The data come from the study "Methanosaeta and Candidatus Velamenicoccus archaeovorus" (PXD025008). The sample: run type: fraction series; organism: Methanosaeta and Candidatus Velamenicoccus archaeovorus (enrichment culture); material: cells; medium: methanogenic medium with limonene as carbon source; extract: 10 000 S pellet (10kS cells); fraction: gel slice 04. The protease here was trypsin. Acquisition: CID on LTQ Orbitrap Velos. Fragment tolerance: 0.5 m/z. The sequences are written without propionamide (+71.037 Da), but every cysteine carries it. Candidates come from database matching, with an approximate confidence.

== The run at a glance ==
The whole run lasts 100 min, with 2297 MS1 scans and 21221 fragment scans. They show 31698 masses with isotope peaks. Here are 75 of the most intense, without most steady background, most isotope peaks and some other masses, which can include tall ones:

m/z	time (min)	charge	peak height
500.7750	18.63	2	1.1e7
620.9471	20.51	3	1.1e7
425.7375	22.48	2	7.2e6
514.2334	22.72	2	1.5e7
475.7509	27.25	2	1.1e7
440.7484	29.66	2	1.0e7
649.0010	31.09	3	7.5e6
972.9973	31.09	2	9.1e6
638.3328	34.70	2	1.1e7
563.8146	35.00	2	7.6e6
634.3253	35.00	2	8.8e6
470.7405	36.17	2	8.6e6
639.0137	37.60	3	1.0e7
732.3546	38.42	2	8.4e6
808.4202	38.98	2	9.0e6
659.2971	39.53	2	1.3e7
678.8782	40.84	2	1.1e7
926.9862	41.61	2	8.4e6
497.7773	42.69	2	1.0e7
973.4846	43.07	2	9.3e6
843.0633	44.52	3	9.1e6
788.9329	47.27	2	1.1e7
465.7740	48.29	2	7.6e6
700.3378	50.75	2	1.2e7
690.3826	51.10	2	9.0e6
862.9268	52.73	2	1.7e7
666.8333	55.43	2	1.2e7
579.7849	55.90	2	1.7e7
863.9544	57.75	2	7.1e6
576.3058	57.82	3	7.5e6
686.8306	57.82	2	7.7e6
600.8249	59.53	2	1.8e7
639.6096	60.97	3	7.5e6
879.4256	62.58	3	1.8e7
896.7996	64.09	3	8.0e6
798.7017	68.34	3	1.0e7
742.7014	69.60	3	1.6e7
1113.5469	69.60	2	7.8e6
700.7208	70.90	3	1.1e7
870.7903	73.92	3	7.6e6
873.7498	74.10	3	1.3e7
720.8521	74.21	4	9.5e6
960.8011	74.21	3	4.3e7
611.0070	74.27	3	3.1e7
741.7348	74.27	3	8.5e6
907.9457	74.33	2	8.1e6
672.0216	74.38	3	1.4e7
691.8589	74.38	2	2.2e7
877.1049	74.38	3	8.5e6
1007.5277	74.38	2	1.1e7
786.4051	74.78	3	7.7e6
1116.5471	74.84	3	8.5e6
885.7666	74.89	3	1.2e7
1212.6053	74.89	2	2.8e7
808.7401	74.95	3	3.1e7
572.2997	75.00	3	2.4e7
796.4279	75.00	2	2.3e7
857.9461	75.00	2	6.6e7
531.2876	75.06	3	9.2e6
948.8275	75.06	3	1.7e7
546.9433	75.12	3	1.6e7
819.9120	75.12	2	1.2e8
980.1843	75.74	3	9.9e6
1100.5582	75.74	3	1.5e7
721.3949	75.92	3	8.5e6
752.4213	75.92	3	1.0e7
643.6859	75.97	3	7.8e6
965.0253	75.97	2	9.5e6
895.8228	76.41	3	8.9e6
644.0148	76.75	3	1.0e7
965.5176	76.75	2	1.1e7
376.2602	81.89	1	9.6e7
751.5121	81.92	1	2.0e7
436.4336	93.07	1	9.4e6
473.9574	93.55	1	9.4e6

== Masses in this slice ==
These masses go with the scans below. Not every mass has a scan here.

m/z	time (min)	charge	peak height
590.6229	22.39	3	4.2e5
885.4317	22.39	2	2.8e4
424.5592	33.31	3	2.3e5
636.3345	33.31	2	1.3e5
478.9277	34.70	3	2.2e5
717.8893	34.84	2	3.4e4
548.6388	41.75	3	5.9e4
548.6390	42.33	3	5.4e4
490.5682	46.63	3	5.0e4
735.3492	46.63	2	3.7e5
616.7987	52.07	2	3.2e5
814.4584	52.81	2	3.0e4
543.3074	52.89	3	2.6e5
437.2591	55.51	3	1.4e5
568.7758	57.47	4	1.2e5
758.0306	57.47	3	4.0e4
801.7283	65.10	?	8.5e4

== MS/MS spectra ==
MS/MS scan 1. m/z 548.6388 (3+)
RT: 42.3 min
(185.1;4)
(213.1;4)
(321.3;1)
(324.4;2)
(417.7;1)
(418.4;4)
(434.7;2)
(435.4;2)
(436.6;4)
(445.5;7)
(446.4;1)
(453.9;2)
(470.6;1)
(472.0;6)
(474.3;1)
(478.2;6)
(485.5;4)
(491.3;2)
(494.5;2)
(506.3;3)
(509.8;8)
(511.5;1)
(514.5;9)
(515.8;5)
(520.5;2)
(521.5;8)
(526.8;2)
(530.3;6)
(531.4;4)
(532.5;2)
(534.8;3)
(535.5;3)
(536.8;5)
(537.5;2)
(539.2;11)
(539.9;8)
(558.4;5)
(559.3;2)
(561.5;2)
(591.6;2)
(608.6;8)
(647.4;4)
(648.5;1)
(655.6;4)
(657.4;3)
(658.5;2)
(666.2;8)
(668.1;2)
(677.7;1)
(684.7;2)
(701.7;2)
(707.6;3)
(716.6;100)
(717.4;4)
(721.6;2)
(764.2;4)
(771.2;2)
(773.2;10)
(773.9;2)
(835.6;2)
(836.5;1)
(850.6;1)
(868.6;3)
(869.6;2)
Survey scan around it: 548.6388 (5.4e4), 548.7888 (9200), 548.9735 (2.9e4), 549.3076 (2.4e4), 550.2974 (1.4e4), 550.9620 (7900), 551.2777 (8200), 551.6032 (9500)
Ranking:
1) VLTDM[Oxidation]KPADVIAQVK - 99%
Interpreted peaks: 213.1: b2 | 558.4: y5 | 559.3: y5 13C | 608.6: y11 2+ | 716.6: y13 2+ | 773.2: y14 2+

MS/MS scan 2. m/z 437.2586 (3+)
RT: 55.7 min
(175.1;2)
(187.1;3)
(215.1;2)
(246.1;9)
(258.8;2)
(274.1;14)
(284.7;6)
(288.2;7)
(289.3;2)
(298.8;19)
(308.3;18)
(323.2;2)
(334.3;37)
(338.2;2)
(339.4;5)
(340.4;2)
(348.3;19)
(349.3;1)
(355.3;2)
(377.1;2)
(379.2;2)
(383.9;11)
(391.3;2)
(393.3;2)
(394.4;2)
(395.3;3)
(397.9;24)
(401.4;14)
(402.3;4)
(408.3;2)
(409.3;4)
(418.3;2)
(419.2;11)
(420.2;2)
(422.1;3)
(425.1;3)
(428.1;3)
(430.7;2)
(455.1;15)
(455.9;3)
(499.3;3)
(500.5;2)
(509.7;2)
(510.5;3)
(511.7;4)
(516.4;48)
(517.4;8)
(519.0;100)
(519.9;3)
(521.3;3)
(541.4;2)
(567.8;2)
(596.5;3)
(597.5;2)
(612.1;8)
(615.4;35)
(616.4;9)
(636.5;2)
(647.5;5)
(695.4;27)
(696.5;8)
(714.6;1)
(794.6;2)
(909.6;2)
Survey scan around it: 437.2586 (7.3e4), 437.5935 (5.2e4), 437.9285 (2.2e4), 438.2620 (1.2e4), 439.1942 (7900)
Ranking:
1) SWKPPVVDLLR - 99%
Interpreted peaks: 246.1: a2 | 274.1: b2 | 288.2: y2 | 298.8: b5 2+ | 308.3: y5 2+ | 348.3: b6 2+ | 397.9: b7 2+ | 401.4: y3 | 455.1: y8 2+ or b8 2+ | 516.4: y4 | 517.4: y4 13C | 519.0: y9 2+ | 596.5: b5 | 612.1: y10 2+ | 615.4: y5 | 616.4: y5 13C | 695.4: b6 | 696.5: b6 13C | 909.6: b8

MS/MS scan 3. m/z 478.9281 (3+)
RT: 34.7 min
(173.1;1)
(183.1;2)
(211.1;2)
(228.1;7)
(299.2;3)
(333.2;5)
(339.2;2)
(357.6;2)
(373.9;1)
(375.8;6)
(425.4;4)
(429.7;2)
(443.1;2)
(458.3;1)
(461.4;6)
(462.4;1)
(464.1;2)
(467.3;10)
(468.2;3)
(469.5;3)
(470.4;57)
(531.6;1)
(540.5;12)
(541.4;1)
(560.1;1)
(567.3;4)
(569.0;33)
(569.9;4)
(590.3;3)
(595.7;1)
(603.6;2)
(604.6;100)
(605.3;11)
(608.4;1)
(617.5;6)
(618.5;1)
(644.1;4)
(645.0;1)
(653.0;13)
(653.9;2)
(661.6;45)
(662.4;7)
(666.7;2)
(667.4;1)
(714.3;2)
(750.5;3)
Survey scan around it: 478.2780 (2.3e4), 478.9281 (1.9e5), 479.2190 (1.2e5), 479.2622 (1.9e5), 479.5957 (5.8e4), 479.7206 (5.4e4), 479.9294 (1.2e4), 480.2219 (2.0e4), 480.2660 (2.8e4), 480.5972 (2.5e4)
Ranking:
1) INAGETVFNSVKR - 99%
Interpreted peaks: 211.1: b2-NH3 | 228.1: b2 | 299.2: b3 | 339.2: b4-NH3 | 375.8: y6 2+ | 425.4: y7 2+ | 467.3: b5-H2O or y8-NH3 2+ | 540.5: y9 2+ | 569.0: y10 2+ | 604.6: y11 2+ | 661.6: y12 2+ | 750.5: y6

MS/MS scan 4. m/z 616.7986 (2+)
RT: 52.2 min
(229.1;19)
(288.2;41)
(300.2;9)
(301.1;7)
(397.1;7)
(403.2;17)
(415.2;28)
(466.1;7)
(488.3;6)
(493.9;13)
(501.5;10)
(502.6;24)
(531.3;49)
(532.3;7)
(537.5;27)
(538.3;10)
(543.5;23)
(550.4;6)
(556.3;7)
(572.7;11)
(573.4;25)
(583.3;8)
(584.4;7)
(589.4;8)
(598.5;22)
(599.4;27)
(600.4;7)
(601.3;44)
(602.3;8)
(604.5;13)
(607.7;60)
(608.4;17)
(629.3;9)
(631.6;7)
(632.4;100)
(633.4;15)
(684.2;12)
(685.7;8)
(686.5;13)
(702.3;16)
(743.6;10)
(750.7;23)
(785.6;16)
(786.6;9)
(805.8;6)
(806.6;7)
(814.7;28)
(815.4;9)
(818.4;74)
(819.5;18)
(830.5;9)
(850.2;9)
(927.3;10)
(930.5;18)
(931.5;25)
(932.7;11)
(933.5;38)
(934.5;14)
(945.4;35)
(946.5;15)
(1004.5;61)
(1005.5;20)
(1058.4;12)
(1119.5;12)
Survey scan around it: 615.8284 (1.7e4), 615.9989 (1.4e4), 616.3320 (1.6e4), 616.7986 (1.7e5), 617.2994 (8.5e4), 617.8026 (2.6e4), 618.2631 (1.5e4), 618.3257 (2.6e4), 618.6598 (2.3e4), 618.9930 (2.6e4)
Ranking:
1) LDADWTQDLR - 99%
Interpreted peaks: 229.1: b2 | 288.2: y2 | 300.2: b3 | 397.1: b4-H2O | 403.2: y3 | 415.2: b4 | 531.3: y4 | 532.3: y4 13C | 583.3: b5-H2O | 601.3: b5 | 602.3: b5 13C | 607.7: precursor-H2O 2+ | 632.4: y5 | 633.4: y5 13C | 684.2: b6-H2O | 702.3: b6 | 818.4: y6 | 819.5: y6 13C | 830.5: b7 | 933.5: y7 | 934.5: y7 13C | 945.4: b8 | 946.5: b8 13C | 1004.5: y8 | 1005.5: y8 13C | 1058.4: b9 | 1119.5: y9

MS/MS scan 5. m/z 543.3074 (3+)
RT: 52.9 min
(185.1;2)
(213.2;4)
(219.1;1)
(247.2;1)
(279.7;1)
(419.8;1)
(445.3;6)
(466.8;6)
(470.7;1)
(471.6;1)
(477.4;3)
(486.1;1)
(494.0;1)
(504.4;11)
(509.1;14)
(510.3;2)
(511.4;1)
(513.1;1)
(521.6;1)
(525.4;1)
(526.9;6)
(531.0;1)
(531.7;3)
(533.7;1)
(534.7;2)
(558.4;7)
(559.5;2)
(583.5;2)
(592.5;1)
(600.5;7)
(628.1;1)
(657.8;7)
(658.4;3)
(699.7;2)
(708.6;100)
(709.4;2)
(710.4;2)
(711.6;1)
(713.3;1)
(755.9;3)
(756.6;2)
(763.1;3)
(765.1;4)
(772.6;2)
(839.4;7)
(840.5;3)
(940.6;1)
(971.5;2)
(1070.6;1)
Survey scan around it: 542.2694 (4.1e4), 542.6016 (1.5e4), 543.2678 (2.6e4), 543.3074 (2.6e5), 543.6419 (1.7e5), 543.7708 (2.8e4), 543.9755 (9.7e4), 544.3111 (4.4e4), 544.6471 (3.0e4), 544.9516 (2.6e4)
Compared with scan 1, this peptide measures about 15.99 Da lighter. The peaks in common include scan 1's b2 and y5. Moved by the same mass, divided by the ion's charge: that scan's y11 2+ to 600.5, y13 2+ to 708.6, y14 2+ to 765.1.
Ranking:
1) VLTDMKPADVIAQVK - 99%
Interpreted peaks: 185.1: a2 | 213.2: b2 | 445.3: y4 | 477.4: b9-H2O 2+ | 504.4: y14-H2O 3+ | 558.4: y5 | 559.5: y5 13C | 600.5: y11 2+ | 708.6: y13 2+ | 765.1: y14 2+ | 839.4: b8-NH3 | 840.5: b8-NH3 13C

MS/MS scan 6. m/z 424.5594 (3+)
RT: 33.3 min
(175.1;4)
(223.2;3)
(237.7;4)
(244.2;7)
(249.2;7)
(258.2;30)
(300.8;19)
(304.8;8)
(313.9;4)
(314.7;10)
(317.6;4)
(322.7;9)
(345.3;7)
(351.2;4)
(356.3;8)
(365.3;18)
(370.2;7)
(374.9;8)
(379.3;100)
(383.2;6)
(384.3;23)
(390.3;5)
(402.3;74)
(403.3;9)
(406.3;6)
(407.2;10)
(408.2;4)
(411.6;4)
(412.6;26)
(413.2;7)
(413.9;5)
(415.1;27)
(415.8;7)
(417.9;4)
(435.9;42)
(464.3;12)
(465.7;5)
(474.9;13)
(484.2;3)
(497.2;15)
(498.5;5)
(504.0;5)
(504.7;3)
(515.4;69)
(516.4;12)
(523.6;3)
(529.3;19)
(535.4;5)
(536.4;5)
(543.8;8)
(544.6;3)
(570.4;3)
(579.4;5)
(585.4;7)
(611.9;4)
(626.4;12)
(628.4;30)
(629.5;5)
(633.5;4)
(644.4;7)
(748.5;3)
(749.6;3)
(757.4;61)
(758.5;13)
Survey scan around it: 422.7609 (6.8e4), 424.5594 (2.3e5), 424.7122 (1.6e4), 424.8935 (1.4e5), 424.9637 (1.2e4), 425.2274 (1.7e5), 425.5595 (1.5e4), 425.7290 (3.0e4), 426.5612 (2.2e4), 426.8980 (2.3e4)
Ranking:
1) YHVEVEIGTPK - 99%
Interpreted peaks: 244.2: y2 | 258.2: y5 2+ | 314.7: b5 2+ | 322.7: y6 2+ | 345.3: y3 | 379.3: b6 2+ | 384.3: y4-H2O | 402.3: y4 | 403.3: y4 13C | 435.9: b7 2+ | 464.3: b8 2+ | 515.4: y5 | 516.4: y5 13C | 529.3: b4 | 628.4: b5 | 629.5: b5 13C | 644.4: y6 | 757.4: b6 | 758.5: b6 13C

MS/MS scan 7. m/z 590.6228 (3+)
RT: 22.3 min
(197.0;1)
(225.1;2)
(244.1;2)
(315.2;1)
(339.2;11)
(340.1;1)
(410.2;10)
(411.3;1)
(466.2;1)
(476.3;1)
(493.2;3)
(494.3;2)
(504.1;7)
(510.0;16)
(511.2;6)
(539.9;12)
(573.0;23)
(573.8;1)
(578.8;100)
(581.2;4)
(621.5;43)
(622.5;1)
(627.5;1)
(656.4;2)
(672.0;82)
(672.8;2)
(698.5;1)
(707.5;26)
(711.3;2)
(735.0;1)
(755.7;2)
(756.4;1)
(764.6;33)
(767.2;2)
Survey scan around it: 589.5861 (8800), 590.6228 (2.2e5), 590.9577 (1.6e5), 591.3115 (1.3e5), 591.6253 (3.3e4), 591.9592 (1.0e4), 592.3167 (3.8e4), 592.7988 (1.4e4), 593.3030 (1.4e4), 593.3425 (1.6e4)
Ranking:
1) EINATYSEATADKQTK - 90%
Interpreted peaks: 339.2: b3-H2O | 410.2: b4-H2O | 411.3: b4-H2O 13C | 510.0: y14 3+ | 539.9: y10 2+ | 621.5: y11 2+ | 672.0: y12 2+ | 707.5: y13 2+ | 764.6: y14 2+

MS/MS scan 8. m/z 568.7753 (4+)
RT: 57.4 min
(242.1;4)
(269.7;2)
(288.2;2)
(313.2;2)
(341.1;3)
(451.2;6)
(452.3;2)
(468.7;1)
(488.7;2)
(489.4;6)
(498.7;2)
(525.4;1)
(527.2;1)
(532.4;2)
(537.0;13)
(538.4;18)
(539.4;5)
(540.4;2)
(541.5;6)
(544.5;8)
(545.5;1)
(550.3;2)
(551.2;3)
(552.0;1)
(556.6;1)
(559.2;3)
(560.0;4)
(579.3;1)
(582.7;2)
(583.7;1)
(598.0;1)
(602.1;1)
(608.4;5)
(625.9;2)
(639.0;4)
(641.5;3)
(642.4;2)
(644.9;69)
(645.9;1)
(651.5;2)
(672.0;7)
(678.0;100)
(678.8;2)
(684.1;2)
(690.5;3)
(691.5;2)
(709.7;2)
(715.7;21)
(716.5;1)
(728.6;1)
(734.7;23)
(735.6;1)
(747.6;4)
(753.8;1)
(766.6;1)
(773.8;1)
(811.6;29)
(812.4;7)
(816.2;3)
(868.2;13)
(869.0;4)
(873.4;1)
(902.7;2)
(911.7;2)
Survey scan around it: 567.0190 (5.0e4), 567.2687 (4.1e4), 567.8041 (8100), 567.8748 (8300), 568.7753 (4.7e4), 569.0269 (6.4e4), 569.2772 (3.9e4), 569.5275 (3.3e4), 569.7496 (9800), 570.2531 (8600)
Ranking:
1) AGIVGEDGPTHHGMFDISYLR - 99%
Interpreted peaks: 242.1: b3 | 288.2: y2 | 341.1: b4 | 451.2: y3 | 452.3: y3 13C | 538.4: y4 | 539.4: y4 13C | 544.5: y14 3+ | 551.2: y9 2+ | 644.9: y17 3+ | 678.0: y18 3+ | 715.7: y19 3+ | 734.7: y20 3+ | 811.6: b16 2+ | 816.2: y14 2+ | 868.2: b17 2+

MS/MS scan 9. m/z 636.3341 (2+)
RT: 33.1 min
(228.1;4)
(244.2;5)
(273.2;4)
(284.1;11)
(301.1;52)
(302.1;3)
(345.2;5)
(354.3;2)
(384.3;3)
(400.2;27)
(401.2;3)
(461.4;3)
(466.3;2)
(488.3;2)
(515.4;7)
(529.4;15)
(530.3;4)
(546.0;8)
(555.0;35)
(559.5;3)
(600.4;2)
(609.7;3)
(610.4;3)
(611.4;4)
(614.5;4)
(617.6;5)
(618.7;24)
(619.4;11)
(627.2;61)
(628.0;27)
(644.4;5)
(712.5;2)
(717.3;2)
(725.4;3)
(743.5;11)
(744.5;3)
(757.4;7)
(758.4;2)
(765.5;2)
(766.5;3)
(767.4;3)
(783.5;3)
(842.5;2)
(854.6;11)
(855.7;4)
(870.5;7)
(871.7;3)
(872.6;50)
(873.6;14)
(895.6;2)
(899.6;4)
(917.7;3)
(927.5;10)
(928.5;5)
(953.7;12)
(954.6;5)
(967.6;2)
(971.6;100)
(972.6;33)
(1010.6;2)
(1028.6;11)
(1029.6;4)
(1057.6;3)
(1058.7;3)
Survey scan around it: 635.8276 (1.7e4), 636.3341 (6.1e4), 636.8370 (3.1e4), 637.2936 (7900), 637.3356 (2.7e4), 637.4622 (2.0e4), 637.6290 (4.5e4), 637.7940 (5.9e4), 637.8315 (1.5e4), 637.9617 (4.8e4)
Same neutral mass as scan 6, at another charge and at about the same time. Recurring here: scan 6's b4, b6, y2, y3, y5 and y6.
Ranking:
1) YHVEVEIGTPK - 99%
Interpreted peaks: 244.2: y2 | 273.2: a2 | 301.1: b2 | 345.2: y3 | 384.3: y4-H2O | 400.2: b3 | 401.2: b3 13C | 515.4: y5 | 529.4: b4 | 530.3: b4 13C | 555.0: y10 2+ | 600.4: a5 | 610.4: b5-H2O | 627.2: precursor-H2O 2+ | 644.4: y6 | 725.4: y7-H2O | 743.5: y7 | 744.5: y7 13C | 757.4: b6 | 758.4: b6 13C | 842.5: a7 | 854.6: y8-H2O | 855.7: y8-H2O 13C | 870.5: b7 | 871.7: b7 13C | 872.6: y8 | 873.6: y8 13C | 899.6: a8 | 927.5: b8 | 928.5: b8 13C | 953.7: y9-H2O | 971.6: y9 | 972.6: y9 13C | 1010.6: b9-H2O | 1028.6: b9 | 1029.6: b9 13C

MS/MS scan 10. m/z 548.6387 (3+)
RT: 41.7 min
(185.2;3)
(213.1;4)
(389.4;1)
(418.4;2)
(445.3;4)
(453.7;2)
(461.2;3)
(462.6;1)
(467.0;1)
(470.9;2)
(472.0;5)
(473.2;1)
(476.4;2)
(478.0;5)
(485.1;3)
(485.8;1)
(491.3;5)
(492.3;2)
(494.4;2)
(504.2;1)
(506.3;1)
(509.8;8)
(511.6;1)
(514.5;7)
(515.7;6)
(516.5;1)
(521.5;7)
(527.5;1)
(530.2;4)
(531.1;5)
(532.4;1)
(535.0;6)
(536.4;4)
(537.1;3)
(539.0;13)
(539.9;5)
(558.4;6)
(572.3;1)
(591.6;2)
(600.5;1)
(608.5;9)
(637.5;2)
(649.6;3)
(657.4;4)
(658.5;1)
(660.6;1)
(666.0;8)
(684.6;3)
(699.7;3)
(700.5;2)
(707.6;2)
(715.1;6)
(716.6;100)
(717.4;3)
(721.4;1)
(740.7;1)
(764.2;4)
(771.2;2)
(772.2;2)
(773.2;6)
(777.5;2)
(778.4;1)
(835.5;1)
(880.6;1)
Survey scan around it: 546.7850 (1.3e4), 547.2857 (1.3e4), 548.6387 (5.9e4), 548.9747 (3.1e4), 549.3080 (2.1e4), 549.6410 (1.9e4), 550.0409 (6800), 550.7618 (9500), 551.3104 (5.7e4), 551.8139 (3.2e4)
Same precursor as scan 1. Shared peaks include that scan's b2, y5, y11 2+, y13 2+ and y14 2+.
Ranking:
1) VLTDM[Oxidation]KPADVIAQVK - 99%
Interpreted peaks: 185.2: a2 | 213.1: b2 | 445.3: y4 | 558.4: y5 | 608.5: y11 2+ | 666.0: y12 2+ | 716.6: y13 2+ | 773.2: y14 2+

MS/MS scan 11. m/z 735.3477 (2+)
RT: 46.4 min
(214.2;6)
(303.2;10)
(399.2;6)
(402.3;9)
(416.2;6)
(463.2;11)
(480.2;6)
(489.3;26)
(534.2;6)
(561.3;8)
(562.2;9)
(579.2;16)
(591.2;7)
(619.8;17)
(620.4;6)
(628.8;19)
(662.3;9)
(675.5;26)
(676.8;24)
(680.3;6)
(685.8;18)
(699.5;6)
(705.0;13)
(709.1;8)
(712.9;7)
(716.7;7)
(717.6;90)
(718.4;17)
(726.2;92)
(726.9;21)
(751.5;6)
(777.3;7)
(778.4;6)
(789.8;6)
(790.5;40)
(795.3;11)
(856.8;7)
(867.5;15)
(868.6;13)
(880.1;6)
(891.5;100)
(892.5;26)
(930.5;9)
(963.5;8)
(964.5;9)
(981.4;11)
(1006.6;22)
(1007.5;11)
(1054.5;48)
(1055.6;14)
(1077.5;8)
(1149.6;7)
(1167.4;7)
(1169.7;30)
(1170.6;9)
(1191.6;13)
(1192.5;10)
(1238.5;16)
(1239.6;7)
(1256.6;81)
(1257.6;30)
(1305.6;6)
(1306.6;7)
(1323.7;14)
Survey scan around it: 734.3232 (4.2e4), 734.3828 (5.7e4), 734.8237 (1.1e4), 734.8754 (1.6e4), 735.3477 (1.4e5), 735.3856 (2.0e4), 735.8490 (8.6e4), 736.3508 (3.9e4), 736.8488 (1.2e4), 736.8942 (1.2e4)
Ranking:
1) VNSDYTDWSVGVK - 99%
Interpreted peaks: 214.2: b2 | 303.2: y3 | 399.2: b4-NH3 | 402.3: y4 | 416.2: b4 | 489.3: y5 | 561.3: b5-H2O | 562.2: b5-NH3 | 579.2: b5 | 628.8: y11 2+ | 662.3: b6-H2O | 675.5: y6 | 676.8: y12-H2O 2+ | 680.3: b6 | 685.8: y12 2+ | 726.2: precursor-H2O 2+ | 777.3: b7-H2O | 790.5: y7 | 795.3: b7 | 891.5: y8 | 892.5: y8 13C | 963.5: b8-H2O | 981.4: b8 | 1054.5: y9 | 1055.6: y9 13C | 1149.6: b10-H2O | 1167.4: b10 | 1169.7: y10 | 1170.6: y10 13C | 1238.5: y11-H2O | 1256.6: y11 | 1257.6: y11 13C | 1305.6: b12-H2O | 1306.6: b12-NH3 | 1323.7: b12

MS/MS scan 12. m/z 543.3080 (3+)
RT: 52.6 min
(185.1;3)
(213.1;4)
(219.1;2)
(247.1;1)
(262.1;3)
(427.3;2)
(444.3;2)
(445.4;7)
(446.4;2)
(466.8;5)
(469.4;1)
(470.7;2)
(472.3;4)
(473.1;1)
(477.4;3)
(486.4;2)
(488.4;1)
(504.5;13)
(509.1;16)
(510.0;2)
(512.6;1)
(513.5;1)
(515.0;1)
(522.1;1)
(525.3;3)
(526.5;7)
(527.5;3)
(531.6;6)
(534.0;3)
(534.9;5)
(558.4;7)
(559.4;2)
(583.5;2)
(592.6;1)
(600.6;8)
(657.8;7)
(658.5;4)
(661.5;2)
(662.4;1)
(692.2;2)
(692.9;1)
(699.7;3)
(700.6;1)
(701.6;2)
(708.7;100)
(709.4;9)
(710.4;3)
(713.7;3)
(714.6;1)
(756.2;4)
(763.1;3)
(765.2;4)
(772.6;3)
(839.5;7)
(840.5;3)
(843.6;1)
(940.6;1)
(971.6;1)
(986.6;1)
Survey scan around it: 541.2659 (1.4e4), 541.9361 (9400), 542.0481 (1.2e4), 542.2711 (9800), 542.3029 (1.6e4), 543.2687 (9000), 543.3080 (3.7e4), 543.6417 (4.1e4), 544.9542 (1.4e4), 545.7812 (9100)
The same precursor as scan 5 and at about the same time. The peaks in common include that scan's b2, y4, y5, y11 2+, y13 2+ and y14 2+.
Ranking:
1) VLTDMKPADVIAQVK - 99%
Interpreted peaks: 213.1: b2 | 427.3: y4-H2O | 445.4: y4 | 446.4: y4 13C | 504.5: y14-H2O 3+ | 534.9: y10 2+ | 558.4: y5 | 559.4: y5 13C | 600.6: y11 2+ | 708.7: y13 2+ | 765.2: y14 2+ | 772.6: y7 | 839.5: b8-NH3 | 840.5: b8-NH3 13C

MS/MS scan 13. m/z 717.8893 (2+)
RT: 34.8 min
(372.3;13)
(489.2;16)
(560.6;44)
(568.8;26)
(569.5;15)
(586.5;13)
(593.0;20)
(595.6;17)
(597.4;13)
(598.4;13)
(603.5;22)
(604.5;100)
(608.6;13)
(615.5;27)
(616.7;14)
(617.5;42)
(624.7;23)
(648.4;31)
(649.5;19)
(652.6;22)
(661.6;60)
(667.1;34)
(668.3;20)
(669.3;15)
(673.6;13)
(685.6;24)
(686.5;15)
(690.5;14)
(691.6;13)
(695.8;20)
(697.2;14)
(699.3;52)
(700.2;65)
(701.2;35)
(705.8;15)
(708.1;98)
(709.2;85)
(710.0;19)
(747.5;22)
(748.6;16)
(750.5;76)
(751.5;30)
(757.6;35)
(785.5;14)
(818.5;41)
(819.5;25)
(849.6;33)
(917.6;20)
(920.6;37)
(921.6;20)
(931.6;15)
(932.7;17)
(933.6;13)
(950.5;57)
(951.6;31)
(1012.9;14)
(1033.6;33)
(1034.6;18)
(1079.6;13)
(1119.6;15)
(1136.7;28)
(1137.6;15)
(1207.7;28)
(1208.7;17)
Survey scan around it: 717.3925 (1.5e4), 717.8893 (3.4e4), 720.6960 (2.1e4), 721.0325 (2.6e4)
The same neutral mass as scan 3, at another charge and at about the same time. Shared peaks include that scan's y6, y11 2+ and y12 2+.
Ranking:
1) INAGETVFNSVKR - 99%
Interpreted peaks: 603.5: y5 | 604.5: y11 2+ | 661.6: y12 2+ | 750.5: y6 | 751.5: y6 13C | 849.6: y7 | 950.5: y8 | 951.6: y8 13C | 1033.6: b10 | 1034.6: b10 13C | 1079.6: y9 | 1136.7: y10 | 1137.6: y10 13C | 1207.7: y11 | 1208.7: y11 13C

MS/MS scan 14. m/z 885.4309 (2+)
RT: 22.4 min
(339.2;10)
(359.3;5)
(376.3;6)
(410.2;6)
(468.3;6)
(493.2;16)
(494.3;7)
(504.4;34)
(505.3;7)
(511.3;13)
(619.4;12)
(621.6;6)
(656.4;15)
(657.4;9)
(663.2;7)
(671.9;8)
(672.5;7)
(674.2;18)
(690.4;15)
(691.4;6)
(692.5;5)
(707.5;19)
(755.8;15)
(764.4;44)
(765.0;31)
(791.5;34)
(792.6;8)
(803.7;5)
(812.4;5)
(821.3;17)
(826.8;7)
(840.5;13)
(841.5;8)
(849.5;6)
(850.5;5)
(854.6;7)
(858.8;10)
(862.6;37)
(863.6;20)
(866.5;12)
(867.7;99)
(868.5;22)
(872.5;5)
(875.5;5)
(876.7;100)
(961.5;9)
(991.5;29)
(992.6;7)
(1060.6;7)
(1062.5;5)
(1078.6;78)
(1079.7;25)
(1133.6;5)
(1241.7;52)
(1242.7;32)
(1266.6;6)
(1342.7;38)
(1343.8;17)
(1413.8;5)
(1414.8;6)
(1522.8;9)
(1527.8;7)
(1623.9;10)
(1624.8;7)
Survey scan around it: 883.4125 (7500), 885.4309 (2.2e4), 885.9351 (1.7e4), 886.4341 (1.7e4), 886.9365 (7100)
Same neutral mass as scan 7, at another charge and at about the same time. Shared peaks include scan 7's y11 2+, y12 2+, y13 2+ and y14 2+.
Ranking:
1) EINATYSEATADKQTK - 99%
Interpreted peaks: 339.2: b3-H2O | 359.3: y3-NH3 | 376.3: y3 | 410.2: b4-H2O | 504.4: y4 | 505.3: y4 13C | 511.3: b5-H2O | 619.4: y5 | 621.6: y11 2+ | 671.9: y12 2+ | 672.5: y6-H2O | 674.2: b6-H2O | 690.4: y6 | 691.4: y6 13C | 707.5: y13 2+ | 764.4: y14 2+ | 791.5: y7 | 792.6: y7 13C | 821.3: y15 2+ | 862.6: y8 | 863.6: y8 13C | 876.7: precursor-H2O 2+ | 961.5: b9-H2O | 991.5: y9 | 992.6: y9 13C | 1060.6: y10-H2O | 1062.5: b10-H2O | 1078.6: y10 | 1079.7: y10 13C | 1133.6: b11-H2O | 1241.7: y11 | 1242.7: y11 13C | 1266.6: b12 | 1342.7: y12 | 1343.8: y12 13C | 1413.8: y13 | 1522.8: b14 | 1527.8: y14 | 1623.9: b15 or y15-NH3

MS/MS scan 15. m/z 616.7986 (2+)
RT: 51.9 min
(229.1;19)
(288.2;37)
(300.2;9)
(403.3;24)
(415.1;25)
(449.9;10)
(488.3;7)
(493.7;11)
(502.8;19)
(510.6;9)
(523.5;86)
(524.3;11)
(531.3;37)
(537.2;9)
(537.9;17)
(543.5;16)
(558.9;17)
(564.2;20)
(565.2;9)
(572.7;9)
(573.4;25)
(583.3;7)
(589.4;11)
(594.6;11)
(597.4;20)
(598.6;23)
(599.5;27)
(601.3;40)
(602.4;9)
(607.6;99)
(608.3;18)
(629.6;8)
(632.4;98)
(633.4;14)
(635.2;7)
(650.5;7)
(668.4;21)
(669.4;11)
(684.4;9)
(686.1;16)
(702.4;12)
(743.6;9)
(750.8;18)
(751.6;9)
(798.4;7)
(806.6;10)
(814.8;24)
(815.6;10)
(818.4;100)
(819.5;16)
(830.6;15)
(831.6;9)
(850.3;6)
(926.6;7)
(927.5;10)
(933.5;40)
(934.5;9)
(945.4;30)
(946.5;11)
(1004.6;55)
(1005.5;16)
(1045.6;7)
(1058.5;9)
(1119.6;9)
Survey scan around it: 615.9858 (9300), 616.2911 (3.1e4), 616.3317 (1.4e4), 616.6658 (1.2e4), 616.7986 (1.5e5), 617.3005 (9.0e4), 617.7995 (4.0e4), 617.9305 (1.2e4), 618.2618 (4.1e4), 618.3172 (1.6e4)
Same precursor as scan 4 and at about the same time. Shared peaks include scan 4's y2, y3, y4, y5, y6, y7, y8 and y9.
Ranking:
1) LDADWTQDLR - 99%
Interpreted peaks: 229.1: b2 | 288.2: y2 | 300.2: b3 | 403.3: y3 | 415.1: b4 | 502.8: y8 2+ | 531.3: y4 | 583.3: b5-H2O | 601.3: b5 | 602.4: b5 13C | 607.6: precursor-H2O 2+ | 632.4: y5 | 633.4: y5 13C | 684.4: b6-H2O | 702.4: b6 | 818.4: y6 | 819.5: y6 13C | 927.5: b8-H2O | 933.5: y7 | 934.5: y7 13C | 945.4: b8 | 946.5: b8 13C | 1004.6: y8 | 1005.5: y8 13C | 1058.5: b9 | 1119.6: y9

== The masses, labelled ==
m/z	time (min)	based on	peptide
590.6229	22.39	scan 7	EINATYSEATADKQTK
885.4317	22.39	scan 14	EINATYSEATADKQTK
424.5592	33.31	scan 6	YHVEVEIGTPK
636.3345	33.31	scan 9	YHVEVEIGTPK
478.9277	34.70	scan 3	INAGETVFNSVKR
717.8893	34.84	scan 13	INAGETVFNSVKR
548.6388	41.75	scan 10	VLTDM[Oxidation]KPADVIAQVK
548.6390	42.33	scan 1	VLTDM[Oxidation]KPADVIAQVK
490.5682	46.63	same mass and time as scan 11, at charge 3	VNSDYTDWSVGVK
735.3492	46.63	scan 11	VNSDYTDWSVGVK
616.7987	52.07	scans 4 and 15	LDADWTQDLR
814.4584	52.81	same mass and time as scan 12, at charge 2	VLTDMKPADVIAQVK
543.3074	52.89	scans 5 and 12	VLTDMKPADVIAQVK
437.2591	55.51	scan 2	SWKPPVVDLLR
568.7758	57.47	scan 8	AGIVGEDGPTHHGMFDISYLR
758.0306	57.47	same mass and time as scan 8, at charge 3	AGIVGEDGPTHHGMFDISYLR
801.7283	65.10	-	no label